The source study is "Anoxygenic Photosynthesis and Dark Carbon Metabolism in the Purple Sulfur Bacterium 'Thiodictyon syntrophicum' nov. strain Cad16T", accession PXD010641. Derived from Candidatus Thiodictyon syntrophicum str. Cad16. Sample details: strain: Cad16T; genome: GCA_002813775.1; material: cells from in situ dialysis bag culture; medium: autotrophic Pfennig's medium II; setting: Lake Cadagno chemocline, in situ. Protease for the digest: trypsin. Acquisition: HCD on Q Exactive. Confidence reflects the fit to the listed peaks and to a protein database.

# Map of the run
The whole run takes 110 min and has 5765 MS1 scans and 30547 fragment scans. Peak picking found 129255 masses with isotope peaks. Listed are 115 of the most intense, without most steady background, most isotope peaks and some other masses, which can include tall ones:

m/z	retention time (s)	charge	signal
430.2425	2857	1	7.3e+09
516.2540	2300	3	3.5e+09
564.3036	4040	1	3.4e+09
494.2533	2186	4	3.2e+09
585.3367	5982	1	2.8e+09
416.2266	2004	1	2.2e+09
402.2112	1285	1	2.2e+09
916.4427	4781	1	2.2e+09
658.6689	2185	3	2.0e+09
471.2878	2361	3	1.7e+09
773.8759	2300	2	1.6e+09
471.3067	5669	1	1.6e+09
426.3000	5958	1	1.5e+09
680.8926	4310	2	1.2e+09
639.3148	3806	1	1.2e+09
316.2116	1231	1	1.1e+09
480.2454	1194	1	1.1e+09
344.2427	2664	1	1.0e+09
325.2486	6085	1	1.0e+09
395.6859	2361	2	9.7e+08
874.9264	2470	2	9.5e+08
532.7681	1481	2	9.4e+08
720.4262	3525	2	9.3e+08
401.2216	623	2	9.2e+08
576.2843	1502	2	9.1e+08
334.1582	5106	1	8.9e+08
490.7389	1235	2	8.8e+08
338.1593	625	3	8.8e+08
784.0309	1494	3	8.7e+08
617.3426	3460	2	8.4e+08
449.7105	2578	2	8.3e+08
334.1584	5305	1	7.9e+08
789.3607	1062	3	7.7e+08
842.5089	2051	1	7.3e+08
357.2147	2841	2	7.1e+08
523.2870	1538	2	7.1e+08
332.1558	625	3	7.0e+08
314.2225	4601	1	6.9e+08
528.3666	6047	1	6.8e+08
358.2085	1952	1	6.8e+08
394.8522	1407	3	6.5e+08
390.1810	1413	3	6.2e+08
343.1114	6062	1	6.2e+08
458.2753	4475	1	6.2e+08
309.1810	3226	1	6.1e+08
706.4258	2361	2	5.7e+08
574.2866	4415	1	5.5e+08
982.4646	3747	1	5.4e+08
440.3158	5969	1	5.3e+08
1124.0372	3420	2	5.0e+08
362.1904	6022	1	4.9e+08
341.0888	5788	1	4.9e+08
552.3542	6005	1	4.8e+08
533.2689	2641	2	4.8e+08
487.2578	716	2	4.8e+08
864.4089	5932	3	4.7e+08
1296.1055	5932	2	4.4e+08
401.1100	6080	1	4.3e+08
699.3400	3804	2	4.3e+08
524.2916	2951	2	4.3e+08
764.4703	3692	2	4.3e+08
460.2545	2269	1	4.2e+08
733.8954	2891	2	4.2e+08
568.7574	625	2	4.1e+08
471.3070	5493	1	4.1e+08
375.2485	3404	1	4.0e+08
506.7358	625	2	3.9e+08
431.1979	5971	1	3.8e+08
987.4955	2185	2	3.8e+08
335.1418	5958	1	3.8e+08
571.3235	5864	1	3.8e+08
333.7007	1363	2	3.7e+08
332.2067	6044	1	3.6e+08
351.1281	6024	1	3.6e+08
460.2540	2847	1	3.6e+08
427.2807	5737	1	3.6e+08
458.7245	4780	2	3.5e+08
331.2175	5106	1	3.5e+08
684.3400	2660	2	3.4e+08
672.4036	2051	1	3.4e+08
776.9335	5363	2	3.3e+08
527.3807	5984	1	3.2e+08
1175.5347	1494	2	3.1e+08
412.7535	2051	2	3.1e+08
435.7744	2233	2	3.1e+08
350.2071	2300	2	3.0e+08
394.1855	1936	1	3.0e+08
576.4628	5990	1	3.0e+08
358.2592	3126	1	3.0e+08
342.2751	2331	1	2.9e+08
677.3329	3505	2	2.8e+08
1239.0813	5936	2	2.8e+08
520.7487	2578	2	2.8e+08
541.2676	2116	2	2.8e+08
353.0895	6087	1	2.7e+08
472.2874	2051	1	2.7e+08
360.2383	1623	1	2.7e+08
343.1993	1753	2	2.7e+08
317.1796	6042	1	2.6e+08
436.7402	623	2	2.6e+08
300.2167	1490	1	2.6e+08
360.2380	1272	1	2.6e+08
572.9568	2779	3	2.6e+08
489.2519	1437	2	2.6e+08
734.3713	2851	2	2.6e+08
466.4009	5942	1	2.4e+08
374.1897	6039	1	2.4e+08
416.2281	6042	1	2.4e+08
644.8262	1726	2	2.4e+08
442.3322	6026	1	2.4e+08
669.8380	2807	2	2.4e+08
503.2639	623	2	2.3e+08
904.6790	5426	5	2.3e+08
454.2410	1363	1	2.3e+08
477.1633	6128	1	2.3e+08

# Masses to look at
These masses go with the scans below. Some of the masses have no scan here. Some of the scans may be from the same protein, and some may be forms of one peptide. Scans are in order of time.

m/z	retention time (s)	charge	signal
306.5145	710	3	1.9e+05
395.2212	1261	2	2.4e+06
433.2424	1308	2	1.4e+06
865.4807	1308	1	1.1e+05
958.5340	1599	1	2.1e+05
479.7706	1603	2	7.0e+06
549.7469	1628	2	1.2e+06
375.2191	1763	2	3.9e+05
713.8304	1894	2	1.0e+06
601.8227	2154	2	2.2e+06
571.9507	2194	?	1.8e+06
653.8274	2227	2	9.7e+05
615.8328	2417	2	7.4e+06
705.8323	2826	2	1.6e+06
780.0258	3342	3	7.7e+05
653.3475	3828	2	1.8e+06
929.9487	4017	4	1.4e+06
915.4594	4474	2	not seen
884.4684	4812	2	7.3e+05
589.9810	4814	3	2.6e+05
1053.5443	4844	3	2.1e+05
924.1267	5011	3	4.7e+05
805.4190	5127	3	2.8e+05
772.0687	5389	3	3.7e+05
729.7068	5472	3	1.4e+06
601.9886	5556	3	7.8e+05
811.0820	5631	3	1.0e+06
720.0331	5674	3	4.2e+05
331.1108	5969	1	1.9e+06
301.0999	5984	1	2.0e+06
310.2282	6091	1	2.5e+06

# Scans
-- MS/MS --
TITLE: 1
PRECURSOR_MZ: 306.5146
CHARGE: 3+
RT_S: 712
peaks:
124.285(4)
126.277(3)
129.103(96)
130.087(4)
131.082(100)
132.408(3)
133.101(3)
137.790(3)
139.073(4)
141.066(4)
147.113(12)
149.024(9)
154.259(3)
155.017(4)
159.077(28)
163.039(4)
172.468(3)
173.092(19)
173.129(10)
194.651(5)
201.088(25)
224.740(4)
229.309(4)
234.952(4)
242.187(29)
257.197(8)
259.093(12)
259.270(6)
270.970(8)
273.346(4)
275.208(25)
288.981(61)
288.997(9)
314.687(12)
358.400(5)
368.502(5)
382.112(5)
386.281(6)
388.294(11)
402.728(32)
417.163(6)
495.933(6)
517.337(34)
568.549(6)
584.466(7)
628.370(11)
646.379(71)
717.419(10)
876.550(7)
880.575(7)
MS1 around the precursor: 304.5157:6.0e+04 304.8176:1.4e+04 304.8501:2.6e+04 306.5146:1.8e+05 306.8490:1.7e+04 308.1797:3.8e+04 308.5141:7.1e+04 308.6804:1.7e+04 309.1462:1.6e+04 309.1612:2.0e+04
Assignment: LSAEEIKK
Confidence in the match: 0.99
Peak annotations: 129.103 (y1-H2O); 130.087 (y1-NH3); 147.113 (y1); 173.129 (a2); 194.651 (y3^2); 257.197 (y2-H2O); 275.208 (y2); 314.687 (y5-H2O^2); 388.294 (y3); 402.728 (y7^2); 417.163 (internal SAEE); 517.337 (y4); 628.370 (y5-H2O); 646.379 (y5); 717.419 (y6)

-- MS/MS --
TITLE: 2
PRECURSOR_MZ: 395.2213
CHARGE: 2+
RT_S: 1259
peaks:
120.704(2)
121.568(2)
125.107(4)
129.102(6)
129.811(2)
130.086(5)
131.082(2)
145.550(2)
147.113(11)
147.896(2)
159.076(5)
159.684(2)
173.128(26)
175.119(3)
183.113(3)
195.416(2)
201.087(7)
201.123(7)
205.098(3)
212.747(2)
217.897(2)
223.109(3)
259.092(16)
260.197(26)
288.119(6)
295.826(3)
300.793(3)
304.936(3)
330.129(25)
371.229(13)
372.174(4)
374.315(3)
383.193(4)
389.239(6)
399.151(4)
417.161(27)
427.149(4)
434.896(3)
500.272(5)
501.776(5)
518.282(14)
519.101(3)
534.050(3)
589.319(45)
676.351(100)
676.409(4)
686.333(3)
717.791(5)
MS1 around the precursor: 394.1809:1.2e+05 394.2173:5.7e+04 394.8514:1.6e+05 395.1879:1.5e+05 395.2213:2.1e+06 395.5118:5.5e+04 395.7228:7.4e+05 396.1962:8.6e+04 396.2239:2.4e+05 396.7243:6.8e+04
Against scan 1, this peptide measures about 128.09 Da lighter. Shared peaks include scan 1's y1. Moved by the same mass: that scan's y3 to 260.197 (y2 here), y4 to 389.239 (y3 here), y5 to 518.282 (y4 here), y6 to 589.319 (y5 here).
Assignment: LSAEEIK
Confidence in the match: 0.99
Peak annotations: 129.102 (y1-H2O); 130.086 (y1-NH3); 131.082 (internal SA-CO); 147.113 (y1); 159.076 (internal SA); 173.128 (a2); 183.113 (b2-H2O); 201.087 (internal AE); 201.123 (b2); 259.092 (internal EE); 260.197 (y2); 288.119 (internal SAE); 330.129 (internal AEE); 371.229 (y3-H2O); 372.174 (internal EEI); 383.193 (b4-H2O); 389.239 (y3); 417.161 (internal SAEE); 500.272 (y4-H2O); 518.282 (y4); 589.319 (y5); 676.351 (y6)

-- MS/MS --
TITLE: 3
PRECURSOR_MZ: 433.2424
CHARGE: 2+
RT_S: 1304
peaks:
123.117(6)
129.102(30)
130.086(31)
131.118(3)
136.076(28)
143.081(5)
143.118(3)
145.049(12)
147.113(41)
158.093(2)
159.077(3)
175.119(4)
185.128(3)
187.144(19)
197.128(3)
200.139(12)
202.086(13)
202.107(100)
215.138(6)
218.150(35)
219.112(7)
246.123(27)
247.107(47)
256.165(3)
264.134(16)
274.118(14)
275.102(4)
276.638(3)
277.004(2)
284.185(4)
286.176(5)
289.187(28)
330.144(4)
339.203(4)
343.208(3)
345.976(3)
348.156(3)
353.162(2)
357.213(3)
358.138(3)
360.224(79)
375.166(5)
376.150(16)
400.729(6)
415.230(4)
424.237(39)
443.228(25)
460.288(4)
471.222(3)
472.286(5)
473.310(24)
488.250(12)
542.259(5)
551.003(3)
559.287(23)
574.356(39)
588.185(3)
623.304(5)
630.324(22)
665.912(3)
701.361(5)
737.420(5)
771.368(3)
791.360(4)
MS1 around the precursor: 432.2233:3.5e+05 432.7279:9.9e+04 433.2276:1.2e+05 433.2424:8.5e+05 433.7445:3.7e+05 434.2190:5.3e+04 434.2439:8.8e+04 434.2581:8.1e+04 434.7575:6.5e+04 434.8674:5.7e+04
Assignment: QYTLAAAK
Confidence in the match: 0.99
Peak annotations: 129.102 (y1-H2O); 130.086 (y1-NH3); 136.076 (imm. Y); 143.081 (internal AA); 147.113 (y1); 185.128 (internal LA); 187.144 (internal TL-CO); 197.128 (internal TL-H2O); 200.139 (y2-H2O); 215.138 (internal TL); 218.150 (y2); 256.165 (internal LAA); 264.134 (a2); 274.118 (b2-H2O); 275.102 (b2-NH3); 286.176 (internal TLA); 289.187 (y3); 357.213 (internal TLAA); 360.224 (y4); 375.166 (b3-H2O); 376.150 (b3-NH3); 424.237 (p-H2O^2); 473.310 (y5); 488.250 (b4-H2O); 559.287 (b5-H2O); 574.356 (y6); 630.324 (b6-H2O); 701.361 (b7-H2O); 737.420 (y7)

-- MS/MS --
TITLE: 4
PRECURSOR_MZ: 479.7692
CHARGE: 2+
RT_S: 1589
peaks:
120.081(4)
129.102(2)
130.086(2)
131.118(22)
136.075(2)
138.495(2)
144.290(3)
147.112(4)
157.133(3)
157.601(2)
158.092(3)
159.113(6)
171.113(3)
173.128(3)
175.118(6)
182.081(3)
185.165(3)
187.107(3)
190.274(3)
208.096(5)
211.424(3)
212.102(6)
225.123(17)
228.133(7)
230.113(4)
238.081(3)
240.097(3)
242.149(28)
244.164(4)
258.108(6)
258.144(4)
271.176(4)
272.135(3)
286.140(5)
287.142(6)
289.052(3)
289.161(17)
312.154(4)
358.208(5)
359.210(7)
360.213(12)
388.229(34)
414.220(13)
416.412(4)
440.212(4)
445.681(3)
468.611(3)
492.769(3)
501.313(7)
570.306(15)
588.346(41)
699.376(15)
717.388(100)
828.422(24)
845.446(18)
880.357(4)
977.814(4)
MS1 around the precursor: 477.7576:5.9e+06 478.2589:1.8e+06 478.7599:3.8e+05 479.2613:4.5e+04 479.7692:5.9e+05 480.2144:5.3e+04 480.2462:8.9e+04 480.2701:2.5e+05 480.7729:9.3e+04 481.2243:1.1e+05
Assignment: IQESIVGGR
Confidence in the match: 0.99
Peak annotations: 158.092 (y1-NH3); 175.118 (y1); 225.123 (b2-NH3); 230.113 (internal QE-CO); 240.097 (internal QE-H2O); 242.149 (b2); 258.108 (internal QE); 272.135 (y3-NH3); 289.161 (y3); 388.229 (y4); 414.220 (y8-H2O^2); 440.212 (b4-H2O); 501.313 (y5); 588.346 (y6); 699.376 (y7-H2O); 717.388 (y7); 828.422 (y8-NH3); 845.446 (y8)

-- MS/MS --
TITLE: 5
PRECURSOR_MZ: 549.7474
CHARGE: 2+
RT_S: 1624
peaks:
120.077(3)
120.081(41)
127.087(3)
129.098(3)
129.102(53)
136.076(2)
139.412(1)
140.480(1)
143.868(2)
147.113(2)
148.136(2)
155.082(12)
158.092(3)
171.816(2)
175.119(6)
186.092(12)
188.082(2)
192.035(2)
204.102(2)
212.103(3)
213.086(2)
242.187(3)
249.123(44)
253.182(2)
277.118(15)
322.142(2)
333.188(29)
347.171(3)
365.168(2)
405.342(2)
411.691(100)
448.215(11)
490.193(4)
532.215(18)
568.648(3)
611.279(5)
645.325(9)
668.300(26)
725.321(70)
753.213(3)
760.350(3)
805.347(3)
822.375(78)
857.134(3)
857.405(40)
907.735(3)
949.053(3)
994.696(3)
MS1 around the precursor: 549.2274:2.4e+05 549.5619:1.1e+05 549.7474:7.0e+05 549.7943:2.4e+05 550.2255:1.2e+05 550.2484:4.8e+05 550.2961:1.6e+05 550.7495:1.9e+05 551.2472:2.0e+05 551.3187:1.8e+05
Assignment: FEPGGYDSAR
Confidence in the match: 0.99
Peak annotations: 120.081 (imm. F); 127.087 (internal PG-CO); 136.076 (imm. Y); 155.082 (internal PG); 158.092 (y1-NH3); 175.119 (y1); 212.103 (internal PGG); 249.123 (a2); 277.118 (b2); 333.188 (y3); 411.691 (y8^2); 448.215 (y4); 490.193 (internal PGGYD); 611.279 (y5); 668.300 (y6); 725.321 (y7); 805.347 (y8-NH3); 822.375 (y8)

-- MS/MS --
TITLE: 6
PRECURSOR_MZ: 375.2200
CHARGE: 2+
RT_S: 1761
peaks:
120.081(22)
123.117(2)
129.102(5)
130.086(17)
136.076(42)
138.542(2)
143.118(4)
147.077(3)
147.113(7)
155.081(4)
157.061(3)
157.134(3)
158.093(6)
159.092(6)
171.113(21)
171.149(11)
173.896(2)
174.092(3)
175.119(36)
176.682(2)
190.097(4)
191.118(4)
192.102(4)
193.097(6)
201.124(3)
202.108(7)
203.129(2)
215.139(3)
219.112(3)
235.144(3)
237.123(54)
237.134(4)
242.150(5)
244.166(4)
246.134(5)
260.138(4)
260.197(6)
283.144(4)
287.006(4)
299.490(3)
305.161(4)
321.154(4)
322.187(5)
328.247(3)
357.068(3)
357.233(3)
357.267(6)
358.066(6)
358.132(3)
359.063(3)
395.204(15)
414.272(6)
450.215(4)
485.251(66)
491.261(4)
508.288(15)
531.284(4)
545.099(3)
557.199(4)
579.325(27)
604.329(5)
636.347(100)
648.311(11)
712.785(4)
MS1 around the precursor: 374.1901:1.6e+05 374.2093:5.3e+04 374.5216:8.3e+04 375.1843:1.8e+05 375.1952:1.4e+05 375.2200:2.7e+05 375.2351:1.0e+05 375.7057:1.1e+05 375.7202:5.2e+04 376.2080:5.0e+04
Assignment: IGALGYR
Confidence in the match: 0.99
Peak annotations: 136.076 (imm. Y); 143.118 (a2); 158.093 (y1-NH3); 171.113 (b2); 175.119 (y1); 242.150 (b3); 246.134 (y4-NH3^2); 321.154 (y2-NH3); 395.204 (y3); 491.261 (y4-NH3); 508.288 (y4); 579.325 (y5); 636.347 (y6)

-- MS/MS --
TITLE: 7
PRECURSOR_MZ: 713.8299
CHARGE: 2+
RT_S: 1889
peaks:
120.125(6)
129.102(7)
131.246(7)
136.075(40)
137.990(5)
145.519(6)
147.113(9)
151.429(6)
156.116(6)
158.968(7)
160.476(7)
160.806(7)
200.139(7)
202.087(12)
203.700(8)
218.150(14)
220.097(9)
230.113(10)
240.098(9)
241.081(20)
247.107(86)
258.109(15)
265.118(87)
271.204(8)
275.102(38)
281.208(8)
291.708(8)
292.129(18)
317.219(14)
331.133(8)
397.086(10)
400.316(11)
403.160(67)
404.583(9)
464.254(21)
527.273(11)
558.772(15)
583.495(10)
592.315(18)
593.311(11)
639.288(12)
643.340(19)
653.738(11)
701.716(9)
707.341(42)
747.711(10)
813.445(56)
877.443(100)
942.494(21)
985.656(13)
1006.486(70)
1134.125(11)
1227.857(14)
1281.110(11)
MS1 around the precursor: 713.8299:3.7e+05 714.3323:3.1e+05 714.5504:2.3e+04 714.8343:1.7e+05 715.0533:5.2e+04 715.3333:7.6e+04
Assignment: EYQEGLDQM[+15.9949]VAK
Confidence in the match: 0.98
Peak annotations: 129.102 (y1-H2O); 136.075 (imm. Y); 147.113 (y1); 200.139 (y2-H2O); 218.150 (y2); 230.113 (internal QE-CO); 240.098 (internal QE-H2O); 258.109 (internal QE); 265.118 (a2); 275.102 (b2-H2O); 292.129 (internal YQ); 317.219 (y3); 403.160 (b3-H2O); 464.254 (y4); 558.772 (y10-H2O^2); 592.315 (y5); 643.340 (y6-CH4SO); 707.341 (y6); 813.445 (y8-CH4SO); 877.443 (y8); 942.494 (y9-CH4SO); 1006.486 (y9)

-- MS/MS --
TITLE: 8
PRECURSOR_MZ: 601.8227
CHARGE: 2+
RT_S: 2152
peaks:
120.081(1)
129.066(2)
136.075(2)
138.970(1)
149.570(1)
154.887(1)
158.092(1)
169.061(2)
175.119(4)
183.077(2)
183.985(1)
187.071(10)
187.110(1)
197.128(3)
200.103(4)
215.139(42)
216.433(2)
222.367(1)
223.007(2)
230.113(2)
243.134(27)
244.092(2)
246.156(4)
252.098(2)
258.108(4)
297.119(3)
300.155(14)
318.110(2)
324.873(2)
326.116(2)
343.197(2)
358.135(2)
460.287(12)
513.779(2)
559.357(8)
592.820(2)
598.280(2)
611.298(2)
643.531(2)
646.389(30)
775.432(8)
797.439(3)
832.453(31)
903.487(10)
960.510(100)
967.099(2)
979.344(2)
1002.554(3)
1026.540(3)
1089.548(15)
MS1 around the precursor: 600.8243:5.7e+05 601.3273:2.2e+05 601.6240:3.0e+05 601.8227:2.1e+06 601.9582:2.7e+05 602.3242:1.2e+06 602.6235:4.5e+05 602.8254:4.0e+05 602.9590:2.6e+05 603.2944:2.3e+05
Assignment: IEGAGESVTLAR
Confidence in the match: 0.99
Peak annotations: 129.066 (internal GA); 158.092 (y1-NH3); 169.061 (internal EG-H2O); 175.119 (y1); 187.071 (internal EG); 215.139 (a2); 243.134 (b2); 246.156 (y2); 258.108 (internal EGA); 300.155 (b3); 460.287 (y4); 559.357 (y5); 592.820 (p-H2O^2); 646.389 (y6); 775.432 (y7); 832.453 (y8); 903.487 (y9); 960.510 (y10); 1089.548 (y11)

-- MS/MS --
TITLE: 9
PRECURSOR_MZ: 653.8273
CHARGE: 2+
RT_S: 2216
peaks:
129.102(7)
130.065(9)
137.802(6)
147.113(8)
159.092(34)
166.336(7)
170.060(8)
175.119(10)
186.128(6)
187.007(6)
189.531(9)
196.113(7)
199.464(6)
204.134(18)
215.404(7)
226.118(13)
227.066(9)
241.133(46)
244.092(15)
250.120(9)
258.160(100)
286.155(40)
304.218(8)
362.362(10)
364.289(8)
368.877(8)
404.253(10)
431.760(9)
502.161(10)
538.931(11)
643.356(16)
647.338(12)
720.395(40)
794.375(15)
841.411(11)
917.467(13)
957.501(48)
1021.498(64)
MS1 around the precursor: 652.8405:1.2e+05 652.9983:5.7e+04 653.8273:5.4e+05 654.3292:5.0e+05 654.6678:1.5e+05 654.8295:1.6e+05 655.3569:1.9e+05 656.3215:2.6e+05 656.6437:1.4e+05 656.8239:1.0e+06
Assignment: WVVQM[+15.9949]NETVGK
Confidence in the match: 0.99
Peak annotations: 129.102 (y1-H2O); 147.113 (y1); 159.092 (imm. W); 204.134 (y2); 244.092 (internal NE); 258.160 (a2); 286.155 (b2); 404.253 (y4); 647.338 (y6); 794.375 (y7); 957.501 (y9-CH4SO); 1021.498 (y9)

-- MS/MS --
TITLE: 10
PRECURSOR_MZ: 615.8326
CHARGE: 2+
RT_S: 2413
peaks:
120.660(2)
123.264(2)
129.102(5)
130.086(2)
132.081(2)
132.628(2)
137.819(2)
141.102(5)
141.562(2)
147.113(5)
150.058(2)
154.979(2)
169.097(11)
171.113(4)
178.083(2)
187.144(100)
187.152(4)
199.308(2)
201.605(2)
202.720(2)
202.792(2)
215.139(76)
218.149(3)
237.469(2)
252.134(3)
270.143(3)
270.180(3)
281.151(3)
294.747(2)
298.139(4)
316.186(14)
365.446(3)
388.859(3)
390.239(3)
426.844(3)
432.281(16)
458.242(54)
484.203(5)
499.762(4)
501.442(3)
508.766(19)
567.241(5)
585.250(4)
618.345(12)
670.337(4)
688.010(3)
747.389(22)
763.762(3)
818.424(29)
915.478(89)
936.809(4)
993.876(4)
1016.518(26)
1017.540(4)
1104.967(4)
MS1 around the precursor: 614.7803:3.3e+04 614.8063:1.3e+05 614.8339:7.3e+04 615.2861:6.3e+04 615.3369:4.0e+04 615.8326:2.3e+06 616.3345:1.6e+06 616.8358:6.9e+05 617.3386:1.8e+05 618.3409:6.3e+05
Assignment: TLTPAEADTLAK
Confidence in the match: 0.99
Peak annotations: 129.102 (y1-H2O); 130.086 (y1-NH3); 141.102 (internal PA-CO); 147.113 (y1); 169.097 (internal PA); 187.144 (a2); 215.139 (b2); 218.149 (y2); 252.134 (internal TPA-H2O); 270.143 (internal TPA); 298.139 (internal PAE); 316.186 (b3); 432.281 (y4); 458.242 (y9^2); 484.203 (internal PAEAD); 499.762 (y10-H2O^2); 508.766 (y10^2); 585.250 (internal PAEADT); 618.345 (y6); 747.389 (y7); 818.424 (y8); 915.478 (y9); 1016.518 (y10)

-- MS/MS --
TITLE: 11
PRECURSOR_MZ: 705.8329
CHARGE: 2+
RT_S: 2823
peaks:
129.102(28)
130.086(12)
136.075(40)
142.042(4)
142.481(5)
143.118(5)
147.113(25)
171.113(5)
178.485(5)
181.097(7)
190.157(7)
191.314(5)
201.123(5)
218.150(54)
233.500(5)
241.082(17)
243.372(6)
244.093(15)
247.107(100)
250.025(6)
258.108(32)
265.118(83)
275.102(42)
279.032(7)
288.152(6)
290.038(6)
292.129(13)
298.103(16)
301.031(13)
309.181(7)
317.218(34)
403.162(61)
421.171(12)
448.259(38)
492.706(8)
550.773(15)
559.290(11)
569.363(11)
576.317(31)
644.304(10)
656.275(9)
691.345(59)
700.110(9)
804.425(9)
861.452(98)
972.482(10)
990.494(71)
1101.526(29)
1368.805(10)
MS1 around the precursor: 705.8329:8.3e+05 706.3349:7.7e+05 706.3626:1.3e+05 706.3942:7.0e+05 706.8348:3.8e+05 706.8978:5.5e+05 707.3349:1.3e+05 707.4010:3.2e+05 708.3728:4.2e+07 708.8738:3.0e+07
Against scan 7, this peptide measures about 15.99 Da lighter. Shared peaks include that scan's y1, y2 and y3. Moved by the same mass: scan 7's y4 to 448.259, y5 to 576.317, y6 to 691.345, y8 to 861.452, y9 to 990.494.
Assignment: EYQEGLDQMVAK
Confidence in the match: 0.99
Peak annotations: 129.102 (y1-H2O); 130.086 (y1-NH3); 136.075 (imm. Y); 143.118 (internal GL-CO); 147.113 (y1); 171.113 (internal GL); 201.123 (y2-NH3); 218.150 (y2); 244.093 (internal DQ); 258.108 (internal QE); 265.118 (a2); 275.102 (b2-H2O); 292.129 (internal YQ); 317.218 (y3); 403.162 (b3-H2O); 421.171 (b3); 448.259 (y4); 550.773 (y10-H2O^2); 559.290 (y5-NH3); 576.317 (y5); 691.345 (y6); 804.425 (y7); 861.452 (y8); 972.482 (y9-H2O); 990.494 (y9); 1101.526 (y10-NH3)

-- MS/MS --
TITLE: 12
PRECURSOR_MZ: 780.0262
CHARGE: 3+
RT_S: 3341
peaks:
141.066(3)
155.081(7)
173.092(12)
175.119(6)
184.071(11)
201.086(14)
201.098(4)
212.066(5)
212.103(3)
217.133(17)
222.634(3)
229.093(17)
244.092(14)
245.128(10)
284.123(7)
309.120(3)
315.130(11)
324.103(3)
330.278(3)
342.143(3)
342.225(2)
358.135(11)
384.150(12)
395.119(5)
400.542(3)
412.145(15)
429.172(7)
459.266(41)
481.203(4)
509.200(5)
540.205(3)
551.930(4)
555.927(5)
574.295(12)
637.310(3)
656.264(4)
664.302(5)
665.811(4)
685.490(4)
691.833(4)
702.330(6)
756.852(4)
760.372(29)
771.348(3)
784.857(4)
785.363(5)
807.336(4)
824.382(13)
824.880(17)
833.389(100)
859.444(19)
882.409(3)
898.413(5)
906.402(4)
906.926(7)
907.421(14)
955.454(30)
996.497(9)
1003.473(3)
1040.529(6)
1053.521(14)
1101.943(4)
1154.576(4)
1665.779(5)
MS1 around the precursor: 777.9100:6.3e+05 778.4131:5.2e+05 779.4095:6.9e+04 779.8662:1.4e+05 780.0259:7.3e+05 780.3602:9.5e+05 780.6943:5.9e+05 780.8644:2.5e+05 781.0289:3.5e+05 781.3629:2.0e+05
Assignment: AENNPFPGENNTGHVWDGNLR
Confidence in the match: 0.99
Peak annotations: 155.081 (internal PG); 173.092 (a2); 175.119 (y1); 201.086 (b2); 201.098 (internal NN-CO); 212.103 (internal NP); 217.133 (internal PF-CO); 229.093 (internal NN); 244.092 (internal EN); 245.128 (internal PF); 284.123 (internal PGE); 315.130 (b3); 358.135 (internal ENN); 412.145 (b4-NH3); 429.172 (b4); 459.266 (y4); 509.200 (b5-NH3); 574.295 (y5); 656.264 (b6-NH3); 691.833 (y12^2); 760.372 (y6); 784.857 (y14^2); 785.363 (y14^2+i); 824.382 (y15-H2O^2); 824.880 (y15-NH3^2); 833.389 (y15^2); 859.444 (y7); 898.413 (y16-NH3^2); 906.926 (y16^2); 955.454 (y17^2); 996.497 (y8); 1003.473 (y18-H2O^2); 1053.521 (y9); 1154.576 (y10); 1665.779 (y15)

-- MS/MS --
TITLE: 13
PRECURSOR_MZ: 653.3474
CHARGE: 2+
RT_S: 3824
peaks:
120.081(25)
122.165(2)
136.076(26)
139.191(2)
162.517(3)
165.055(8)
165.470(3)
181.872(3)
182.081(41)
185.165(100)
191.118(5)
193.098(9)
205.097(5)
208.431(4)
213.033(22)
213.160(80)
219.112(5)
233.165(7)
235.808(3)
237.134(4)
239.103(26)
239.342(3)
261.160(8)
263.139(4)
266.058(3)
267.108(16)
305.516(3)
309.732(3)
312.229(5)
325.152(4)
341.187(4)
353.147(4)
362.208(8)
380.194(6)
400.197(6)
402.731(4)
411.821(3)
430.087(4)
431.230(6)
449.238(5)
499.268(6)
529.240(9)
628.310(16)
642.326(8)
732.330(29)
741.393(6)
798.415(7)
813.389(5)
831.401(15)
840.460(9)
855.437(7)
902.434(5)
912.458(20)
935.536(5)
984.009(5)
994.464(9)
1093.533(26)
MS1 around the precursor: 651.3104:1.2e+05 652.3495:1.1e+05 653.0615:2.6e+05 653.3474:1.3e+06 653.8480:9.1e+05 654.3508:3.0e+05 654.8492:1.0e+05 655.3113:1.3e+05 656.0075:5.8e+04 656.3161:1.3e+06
Assignment: LVVYVHELGGGY
Confidence in the match: 0.99
Peak annotations: 136.076 (imm. Y); 182.081 (y1); 185.165 (a2); 213.160 (b2); 237.134 (internal VH); 239.103 (y2); 263.139 (internal VY); 267.108 (internal HE); 312.229 (b3); 353.147 (y4); 362.208 (internal VVY); 380.194 (internal HEL); 400.197 (internal YVH); 499.268 (internal VYVH); 529.240 (internal YVHE); 732.330 (y7); 813.389 (y8-H2O); 831.401 (y8); 840.460 (b7); 935.536 (b8-H2O); 994.464 (y9); 1093.533 (y10)

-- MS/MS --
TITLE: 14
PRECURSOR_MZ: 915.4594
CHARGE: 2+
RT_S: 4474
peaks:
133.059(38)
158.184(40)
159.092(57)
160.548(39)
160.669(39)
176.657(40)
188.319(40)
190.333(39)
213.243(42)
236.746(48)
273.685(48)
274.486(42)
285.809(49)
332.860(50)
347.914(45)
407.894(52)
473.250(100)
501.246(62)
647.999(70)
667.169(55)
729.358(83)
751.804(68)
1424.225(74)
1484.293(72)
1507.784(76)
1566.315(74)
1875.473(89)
Assignment: unknown

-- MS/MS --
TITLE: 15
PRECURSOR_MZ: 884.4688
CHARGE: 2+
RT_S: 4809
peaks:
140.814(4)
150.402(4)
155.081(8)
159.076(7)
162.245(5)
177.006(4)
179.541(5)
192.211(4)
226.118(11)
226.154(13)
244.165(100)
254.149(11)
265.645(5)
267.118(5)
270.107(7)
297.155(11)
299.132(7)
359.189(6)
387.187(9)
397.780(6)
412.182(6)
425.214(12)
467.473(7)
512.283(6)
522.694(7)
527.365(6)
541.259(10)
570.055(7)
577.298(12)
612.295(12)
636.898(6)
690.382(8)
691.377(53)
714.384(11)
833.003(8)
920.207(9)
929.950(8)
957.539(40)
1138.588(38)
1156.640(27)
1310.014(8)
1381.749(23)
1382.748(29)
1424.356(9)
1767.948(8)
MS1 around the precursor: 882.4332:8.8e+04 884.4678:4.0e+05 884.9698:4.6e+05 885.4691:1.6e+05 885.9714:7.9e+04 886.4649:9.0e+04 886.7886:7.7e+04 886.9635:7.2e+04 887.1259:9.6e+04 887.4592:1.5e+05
Assignment: GTLDPGAAQGPLLAFDPK
Confidence in the match: 0.99
Peak annotations: 155.081 (internal PG); 159.076 (b2); 226.118 (internal PGA); 226.154 (y2-H2O); 244.165 (y2); 254.149 (b3-H2O); 270.107 (internal DPG); 297.155 (internal PGAA); 359.189 (y3); 387.187 (b4); 425.214 (internal PGAAQ); 541.259 (b6); 577.298 (y5); 612.295 (b7); 690.382 (y6); 691.377 (y14^2); 957.539 (y9); 1156.640 (y11); 1381.749 (y14); 1382.748 (y14+i)

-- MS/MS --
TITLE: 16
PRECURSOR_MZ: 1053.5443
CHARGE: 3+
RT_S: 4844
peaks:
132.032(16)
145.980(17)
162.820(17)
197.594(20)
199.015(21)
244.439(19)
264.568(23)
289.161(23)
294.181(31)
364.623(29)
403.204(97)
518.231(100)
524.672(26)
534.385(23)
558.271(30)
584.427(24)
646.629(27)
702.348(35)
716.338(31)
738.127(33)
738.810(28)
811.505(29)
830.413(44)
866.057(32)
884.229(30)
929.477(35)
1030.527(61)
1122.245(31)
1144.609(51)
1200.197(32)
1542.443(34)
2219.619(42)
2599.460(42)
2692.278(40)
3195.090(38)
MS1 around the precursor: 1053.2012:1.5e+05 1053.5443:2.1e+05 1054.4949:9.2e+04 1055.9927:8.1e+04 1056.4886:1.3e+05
Assignment: GVLGTEDKPEYNQAAPTLELTVQLADGGNR as its M+2 isotope
Confidence in the match: 0.90
Peak annotations: 289.161 (y2); 403.204 (y4); 518.231 (y5); 702.348 (y7); 716.338 (b13^2); 830.413 (y8); 929.477 (y9); 1030.527 (y10)

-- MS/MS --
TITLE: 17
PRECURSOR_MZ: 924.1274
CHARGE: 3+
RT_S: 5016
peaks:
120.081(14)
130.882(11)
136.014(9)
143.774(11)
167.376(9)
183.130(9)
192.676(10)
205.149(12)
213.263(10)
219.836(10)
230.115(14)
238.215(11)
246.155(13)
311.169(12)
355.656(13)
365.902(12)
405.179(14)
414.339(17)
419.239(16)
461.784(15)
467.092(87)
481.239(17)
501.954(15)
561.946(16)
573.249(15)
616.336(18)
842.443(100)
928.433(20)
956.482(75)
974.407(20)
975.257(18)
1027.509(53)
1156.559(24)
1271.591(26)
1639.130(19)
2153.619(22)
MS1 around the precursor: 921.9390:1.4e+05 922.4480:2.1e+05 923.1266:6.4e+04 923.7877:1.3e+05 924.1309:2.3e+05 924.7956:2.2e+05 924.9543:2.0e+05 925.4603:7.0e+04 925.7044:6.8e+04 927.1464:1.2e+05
Assignment: AGQVTDADAVVVSTAIDEANPEIQEAR as its M+1 isotope
Confidence in the match: 0.90
Peak annotations: 246.155 (y2); 616.336 (y5); 842.443 (y7); 928.433 (b10); 956.482 (y8); 1027.509 (b11); 1156.559 (y10); 1271.591 (y11)

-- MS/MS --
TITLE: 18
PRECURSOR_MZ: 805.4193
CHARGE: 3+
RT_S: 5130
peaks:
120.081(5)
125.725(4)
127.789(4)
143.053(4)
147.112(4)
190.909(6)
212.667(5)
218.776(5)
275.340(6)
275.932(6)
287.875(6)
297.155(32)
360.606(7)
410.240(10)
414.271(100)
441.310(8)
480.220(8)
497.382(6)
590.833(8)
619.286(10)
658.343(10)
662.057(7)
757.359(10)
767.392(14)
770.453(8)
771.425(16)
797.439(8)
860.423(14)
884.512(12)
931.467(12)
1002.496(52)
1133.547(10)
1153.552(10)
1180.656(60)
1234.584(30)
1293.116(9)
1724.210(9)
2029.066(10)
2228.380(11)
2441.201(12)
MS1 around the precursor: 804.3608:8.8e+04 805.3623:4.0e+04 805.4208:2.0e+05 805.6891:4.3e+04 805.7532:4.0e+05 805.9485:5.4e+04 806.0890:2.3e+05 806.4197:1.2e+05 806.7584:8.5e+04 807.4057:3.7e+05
Assignment: ARFEDQLAAMTPAQIIEDPGLK
Confidence in the match: 0.99
Peak annotations: 120.081 (imm. F); 147.112 (y1); 297.155 (internal PAQ); 410.240 (internal PAQI); 414.271 (y4); 590.833 (y11^2); 619.286 (b5); 658.343 (y6); 757.359 (b14-NH3^2); 771.425 (y7); 860.423 (b7); 884.512 (y8); 931.467 (b8); 1002.496 (b9); 1133.547 (b10); 1180.656 (y11); 1234.584 (b11)

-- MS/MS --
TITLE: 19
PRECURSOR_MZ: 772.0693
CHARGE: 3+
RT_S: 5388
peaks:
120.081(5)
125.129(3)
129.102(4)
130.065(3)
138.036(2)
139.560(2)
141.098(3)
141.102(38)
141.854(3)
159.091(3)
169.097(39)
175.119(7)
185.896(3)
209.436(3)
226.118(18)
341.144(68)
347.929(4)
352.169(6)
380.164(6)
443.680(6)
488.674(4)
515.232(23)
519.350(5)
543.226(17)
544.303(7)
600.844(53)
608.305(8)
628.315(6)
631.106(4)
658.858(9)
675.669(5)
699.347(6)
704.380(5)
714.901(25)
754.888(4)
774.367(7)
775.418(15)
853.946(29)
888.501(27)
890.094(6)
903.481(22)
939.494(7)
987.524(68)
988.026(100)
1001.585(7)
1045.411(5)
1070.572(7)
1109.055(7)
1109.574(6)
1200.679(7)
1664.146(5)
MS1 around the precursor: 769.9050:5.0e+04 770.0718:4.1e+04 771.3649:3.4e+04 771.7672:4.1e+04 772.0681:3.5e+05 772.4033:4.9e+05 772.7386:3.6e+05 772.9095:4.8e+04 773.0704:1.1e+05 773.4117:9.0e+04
Assignment: PAGDPAVYDLDLPLFEVGNRR
Confidence in the match: 0.99
Peak annotations: 120.081 (imm. F); 141.102 (a2); 169.097 (b2); 175.119 (y1); 226.118 (b3); 341.144 (b4); 544.303 (y9^2); 600.844 (y10^2); 608.305 (b7); 714.901 (y12^2); 853.946 (y14^2); 903.481 (y15^2); 987.524 (y17^2); 988.026 (y17^2+i); 1070.572 (y9-NH3); 1200.679 (y10)

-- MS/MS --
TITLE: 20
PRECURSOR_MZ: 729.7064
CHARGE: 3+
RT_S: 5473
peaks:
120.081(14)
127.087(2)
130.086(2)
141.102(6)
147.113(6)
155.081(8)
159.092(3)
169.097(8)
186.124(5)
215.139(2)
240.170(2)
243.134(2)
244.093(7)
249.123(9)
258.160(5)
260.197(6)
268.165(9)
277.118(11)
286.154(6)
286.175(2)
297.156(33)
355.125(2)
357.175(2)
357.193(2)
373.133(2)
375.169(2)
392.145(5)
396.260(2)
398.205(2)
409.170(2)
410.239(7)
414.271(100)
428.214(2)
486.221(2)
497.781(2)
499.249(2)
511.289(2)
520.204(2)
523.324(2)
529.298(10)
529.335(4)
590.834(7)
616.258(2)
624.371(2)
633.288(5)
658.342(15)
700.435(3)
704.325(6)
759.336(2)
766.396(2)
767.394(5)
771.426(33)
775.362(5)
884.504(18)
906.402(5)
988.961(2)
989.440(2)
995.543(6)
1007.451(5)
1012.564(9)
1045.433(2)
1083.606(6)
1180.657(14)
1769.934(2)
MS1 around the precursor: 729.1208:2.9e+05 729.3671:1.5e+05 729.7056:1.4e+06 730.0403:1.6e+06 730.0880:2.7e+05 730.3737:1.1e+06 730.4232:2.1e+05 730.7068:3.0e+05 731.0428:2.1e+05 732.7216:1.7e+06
Compared with scan 18, this peptide measures about 227.14 Da lighter. Shared peaks include scan 18's y1, y4, y6, y7, y8, y11 and y11^2. Moved by the same mass: that scan's b5 to 392.145 (b3 here), b7 to 633.288 (b5 here), b8 to 704.325 (b6 here), b9 to 775.362 (b7 here), b10 to 906.402 (b8 here).
Assignment: FEDQLAAMTPAQIIEDPGLK
Confidence in the match: 0.99
Peak annotations: 120.081 (imm. F); 127.087 (internal PG-CO); 130.086 (y1-NH3); 141.102 (internal PA-CO); 147.113 (y1); 155.081 (internal PG); 169.097 (internal PA); 215.139 (internal IE-CO); 243.134 (internal IE); 244.093 (internal DQ); 249.123 (a2); 260.197 (y2); 268.165 (internal PGL); 277.118 (b2); 297.156 (internal PAQ); 355.125 (internal EDQ-H2O); 357.175 (internal DQL); 373.133 (internal EDQ); 375.169 (internal AAMT); 392.145 (b3); 396.260 (y4-H2O); 398.205 (internal TPAQ); 410.239 (internal PAQI); 414.271 (y4); 428.214 (internal DQLA); 486.221 (internal EDQL); 497.781 (y9-H2O^2); 511.289 (y5-H2O); 520.204 (b4); 523.324 (internal PAQII); 529.298 (y5); 590.834 (y11^2); 616.258 (b5-NH3); 633.288 (b5); 658.342 (y6); 704.325 (b6); 771.426 (y7); 775.362 (b7); 884.504 (y8); 906.402 (b8); 989.440 (b9-H2O); 995.543 (y9-NH3); 1007.451 (b9); 1012.564 (y9); 1083.606 (y10); 1180.657 (y11)

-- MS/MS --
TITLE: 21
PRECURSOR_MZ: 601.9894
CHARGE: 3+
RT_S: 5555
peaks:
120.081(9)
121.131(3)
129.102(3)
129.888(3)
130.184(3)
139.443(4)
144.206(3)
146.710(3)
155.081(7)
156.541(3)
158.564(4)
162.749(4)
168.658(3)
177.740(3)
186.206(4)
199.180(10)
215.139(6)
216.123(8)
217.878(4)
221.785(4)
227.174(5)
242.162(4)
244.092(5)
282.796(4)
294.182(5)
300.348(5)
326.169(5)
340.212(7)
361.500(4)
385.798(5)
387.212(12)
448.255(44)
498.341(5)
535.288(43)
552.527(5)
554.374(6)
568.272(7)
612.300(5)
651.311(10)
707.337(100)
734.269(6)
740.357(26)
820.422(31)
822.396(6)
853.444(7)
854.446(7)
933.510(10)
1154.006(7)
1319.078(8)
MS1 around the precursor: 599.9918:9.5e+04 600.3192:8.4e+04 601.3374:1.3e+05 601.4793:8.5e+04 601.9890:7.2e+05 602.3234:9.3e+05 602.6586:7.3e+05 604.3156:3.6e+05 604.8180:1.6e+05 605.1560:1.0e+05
Assignment: AGDQTLATLLLGDSPGFK
Confidence in the match: 0.90
Peak annotations: 120.081 (imm. F); 129.102 (y1-H2O); 155.081 (internal PG); 199.180 (internal LL-CO); 215.139 (internal TL); 227.174 (internal LL); 244.092 (b3); 294.182 (y2); 448.255 (y4); 535.288 (y5); 568.272 (b6-H2O); 707.337 (y7); 740.357 (b8-H2O); 820.422 (y8); 853.444 (b9-H2O); 933.510 (y9)

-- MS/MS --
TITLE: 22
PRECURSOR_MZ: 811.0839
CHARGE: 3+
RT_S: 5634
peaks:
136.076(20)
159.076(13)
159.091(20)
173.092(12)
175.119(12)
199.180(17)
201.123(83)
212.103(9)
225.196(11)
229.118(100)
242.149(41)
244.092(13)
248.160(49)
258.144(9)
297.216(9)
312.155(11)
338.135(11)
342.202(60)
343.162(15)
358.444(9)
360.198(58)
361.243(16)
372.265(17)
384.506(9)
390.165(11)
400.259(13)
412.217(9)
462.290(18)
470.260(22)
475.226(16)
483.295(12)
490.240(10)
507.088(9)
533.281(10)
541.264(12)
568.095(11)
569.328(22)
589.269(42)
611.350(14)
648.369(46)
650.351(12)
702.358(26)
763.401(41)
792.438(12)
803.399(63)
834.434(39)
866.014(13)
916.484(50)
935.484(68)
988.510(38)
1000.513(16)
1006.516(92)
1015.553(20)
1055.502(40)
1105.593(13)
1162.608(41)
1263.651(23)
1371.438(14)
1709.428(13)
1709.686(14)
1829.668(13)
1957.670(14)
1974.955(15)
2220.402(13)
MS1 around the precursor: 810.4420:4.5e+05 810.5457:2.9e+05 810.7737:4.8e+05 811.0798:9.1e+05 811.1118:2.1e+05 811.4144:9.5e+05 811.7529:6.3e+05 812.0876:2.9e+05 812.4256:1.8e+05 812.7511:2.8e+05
Assignment: DLLQVDQDQITGVATADWTLTK
Confidence in the match: 0.99
Peak annotations: 159.076 (internal TG); 159.091 (imm. W); 173.092 (internal AT); 201.123 (a2); 229.118 (b2); 242.149 (internal LQ); 244.092 (internal DQ); 248.160 (y2); 258.144 (internal TGV); 342.202 (b3); 343.162 (internal QVD); 361.243 (y3); 462.290 (y4); 470.260 (b4); 569.328 (b5); 648.369 (y5); 763.401 (y6); 834.434 (y7); 935.484 (y8); 988.510 (y9-H2O); 1006.516 (y9); 1055.502 (b9); 1105.593 (y10); 1162.608 (y11); 1263.651 (y12)

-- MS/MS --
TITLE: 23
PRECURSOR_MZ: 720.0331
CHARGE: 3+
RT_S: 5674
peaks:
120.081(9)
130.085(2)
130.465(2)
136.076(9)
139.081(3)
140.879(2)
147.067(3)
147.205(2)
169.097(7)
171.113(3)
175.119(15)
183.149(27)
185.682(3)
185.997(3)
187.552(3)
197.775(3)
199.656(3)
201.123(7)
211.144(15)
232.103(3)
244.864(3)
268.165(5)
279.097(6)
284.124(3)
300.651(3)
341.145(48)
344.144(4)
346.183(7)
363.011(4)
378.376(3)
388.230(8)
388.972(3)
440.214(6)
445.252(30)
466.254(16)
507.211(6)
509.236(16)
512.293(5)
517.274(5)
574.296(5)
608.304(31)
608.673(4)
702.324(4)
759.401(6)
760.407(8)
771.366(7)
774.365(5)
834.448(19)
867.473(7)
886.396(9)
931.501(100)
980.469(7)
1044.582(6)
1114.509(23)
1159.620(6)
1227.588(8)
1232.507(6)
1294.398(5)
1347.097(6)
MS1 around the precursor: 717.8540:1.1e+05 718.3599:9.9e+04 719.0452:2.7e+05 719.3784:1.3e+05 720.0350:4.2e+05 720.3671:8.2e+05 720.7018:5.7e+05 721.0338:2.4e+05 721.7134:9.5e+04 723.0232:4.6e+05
Compared with scan 19, the neutral mass is about 156.11 Da lighter. Recurring here: that scan's b2, b4, b7 and y1. Shifted by that mass, divided by the ion's charge: scan 19's y9^2 to 466.254 (y8^2 here), y10 to 1044.582 (y9 here).
Assignment: PAGDPAVYDLDLPLFEVGNR
Confidence in the match: 0.99
Peak annotations: 120.081 (imm. F); 136.076 (imm. Y); 169.097 (b2); 171.113 (internal AV); 175.119 (y1); 183.149 (internal LP-CO); 211.144 (internal LP); 268.165 (internal PAV); 279.097 (internal YD); 284.124 (internal DPA); 341.145 (b4); 344.144 (internal DLD); 346.183 (y3); 445.252 (y4); 466.254 (y8^2); 507.211 (internal YDLD); 509.236 (b6); 574.296 (y5); 608.304 (b7); 771.366 (b8); 834.448 (y7); 886.396 (b9); 931.501 (y8); 1044.582 (y9); 1114.509 (b11); 1159.620 (y10); 1227.588 (b12)

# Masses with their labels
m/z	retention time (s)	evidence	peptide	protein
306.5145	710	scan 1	LSAEEIKK	Cbb3-type cytochrome c oxidase subunit (A0A2K8U651)
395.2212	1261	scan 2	LSAEEIK	Cbb3-type cytochrome c oxidase subunit (A0A2K8U651)
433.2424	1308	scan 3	QYTLAAAK	Cbb3-type cytochrome c oxidase subunit (A0A2K8U651)
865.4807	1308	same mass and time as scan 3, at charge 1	QYTLAAAK	Cbb3-type cytochrome c oxidase subunit (A0A2K8U651)
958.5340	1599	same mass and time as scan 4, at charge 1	IQESIVGGR	Cbb3-type cytochrome c oxidase subunit (A0A2K8U651)
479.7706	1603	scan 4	IQESIVGGR	Cbb3-type cytochrome c oxidase subunit (A0A2K8U651)
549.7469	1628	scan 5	FEPGGYDSAR	Cbb3-type cytochrome c oxidase subunit (A0A2K8U651)
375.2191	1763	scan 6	IGALGYR	DUF4340 domain-containing protein (A0A2K8U3S7)
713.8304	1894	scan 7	EYQEGLDQM[+15.9949]VAK	Cbb3-type cytochrome c oxidase subunit (A0A2K8U651)
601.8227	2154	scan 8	IEGAGESVTLAR	DUF4340 domain-containing protein (A0A2K8U3S7)
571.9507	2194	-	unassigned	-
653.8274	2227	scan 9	WVVQM[+15.9949]NETVGK	Cbb3-type cytochrome c oxidase subunit (A0A2K8U651)
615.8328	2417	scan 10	TLTPAEADTLAK	Cbb3-type cytochrome c oxidase subunit (A0A2K8U651)
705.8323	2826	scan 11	EYQEGLDQMVAK	Cbb3-type cytochrome c oxidase subunit (A0A2K8U651)
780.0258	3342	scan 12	AENNPFPGENNTGHVWDGNLR	Cbb3-type cytochrome c oxidase subunit (A0A2K8U651)
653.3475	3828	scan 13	LVVYVHELGGGY	Cbb3-type cytochrome c oxidase subunit (A0A2K8U651)
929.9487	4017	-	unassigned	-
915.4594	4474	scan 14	unassigned	-
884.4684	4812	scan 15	GTLDPGAAQGPLLAFDPK	DUF4340 domain-containing protein (A0A2K8U3S7)
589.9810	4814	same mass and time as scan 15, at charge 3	GTLDPGAAQGPLLAFDPK	DUF4340 domain-containing protein (A0A2K8U3S7)
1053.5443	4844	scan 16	GVLGTEDKPEYNQAAPTLELTVQLADGGNR as its M+2 isotope	DUF4340 domain-containing protein (A0A2K8U3S7)
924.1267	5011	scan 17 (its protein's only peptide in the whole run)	AGQVTDADAVVVSTAIDEANPEIQEAR as its M+1 isotope	murC (rests on one peptide)
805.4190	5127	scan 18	ARFEDQLAAMTPAQIIEDPGLK	Cbb3-type cytochrome c oxidase subunit (A0A2K8U651)
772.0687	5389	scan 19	PAGDPAVYDLDLPLFEVGNRR	DUF4340 domain-containing protein (A0A2K8U3S7)
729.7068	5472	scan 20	FEDQLAAMTPAQIIEDPGLK	Cbb3-type cytochrome c oxidase subunit (A0A2K8U651)
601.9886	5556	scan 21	AGDQTLATLLLGDSPGFK	DUF4340 domain-containing protein (A0A2K8U3S7)
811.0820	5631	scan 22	DLLQVDQDQITGVATADWTLTK	DUF4340 domain-containing protein (A0A2K8U3S7)
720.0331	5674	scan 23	PAGDPAVYDLDLPLFEVGNR	DUF4340 domain-containing protein (A0A2K8U3S7)
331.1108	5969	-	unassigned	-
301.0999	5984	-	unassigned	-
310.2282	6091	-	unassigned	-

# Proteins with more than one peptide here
- Scans 1, 2, 3, 4, 5, 7, 9, 10, 11, 12, 13, 18 and 20: 12 peptides of Cbb3-type cytochrome c oxidase subunit (THSYN_08775, A0A2K8U651, Candidatus Thiodictyon). These scans cover residues 2-22, 71-82, 84-113, 151-159, 169-191, 241-250 and 285-304 of its 304 residues.
- Scans 6, 8, 15, 16, 19, 21, 22 and 23: 8 peptides of DUF4340 domain-containing protein (THSYN_04140, A0A2K8U3S7, Candidatus Thiodictyon). These scans cover residues 44-61, 68-79, 140-157, 163-183, 190-211 and 237-273 of its 401 residues.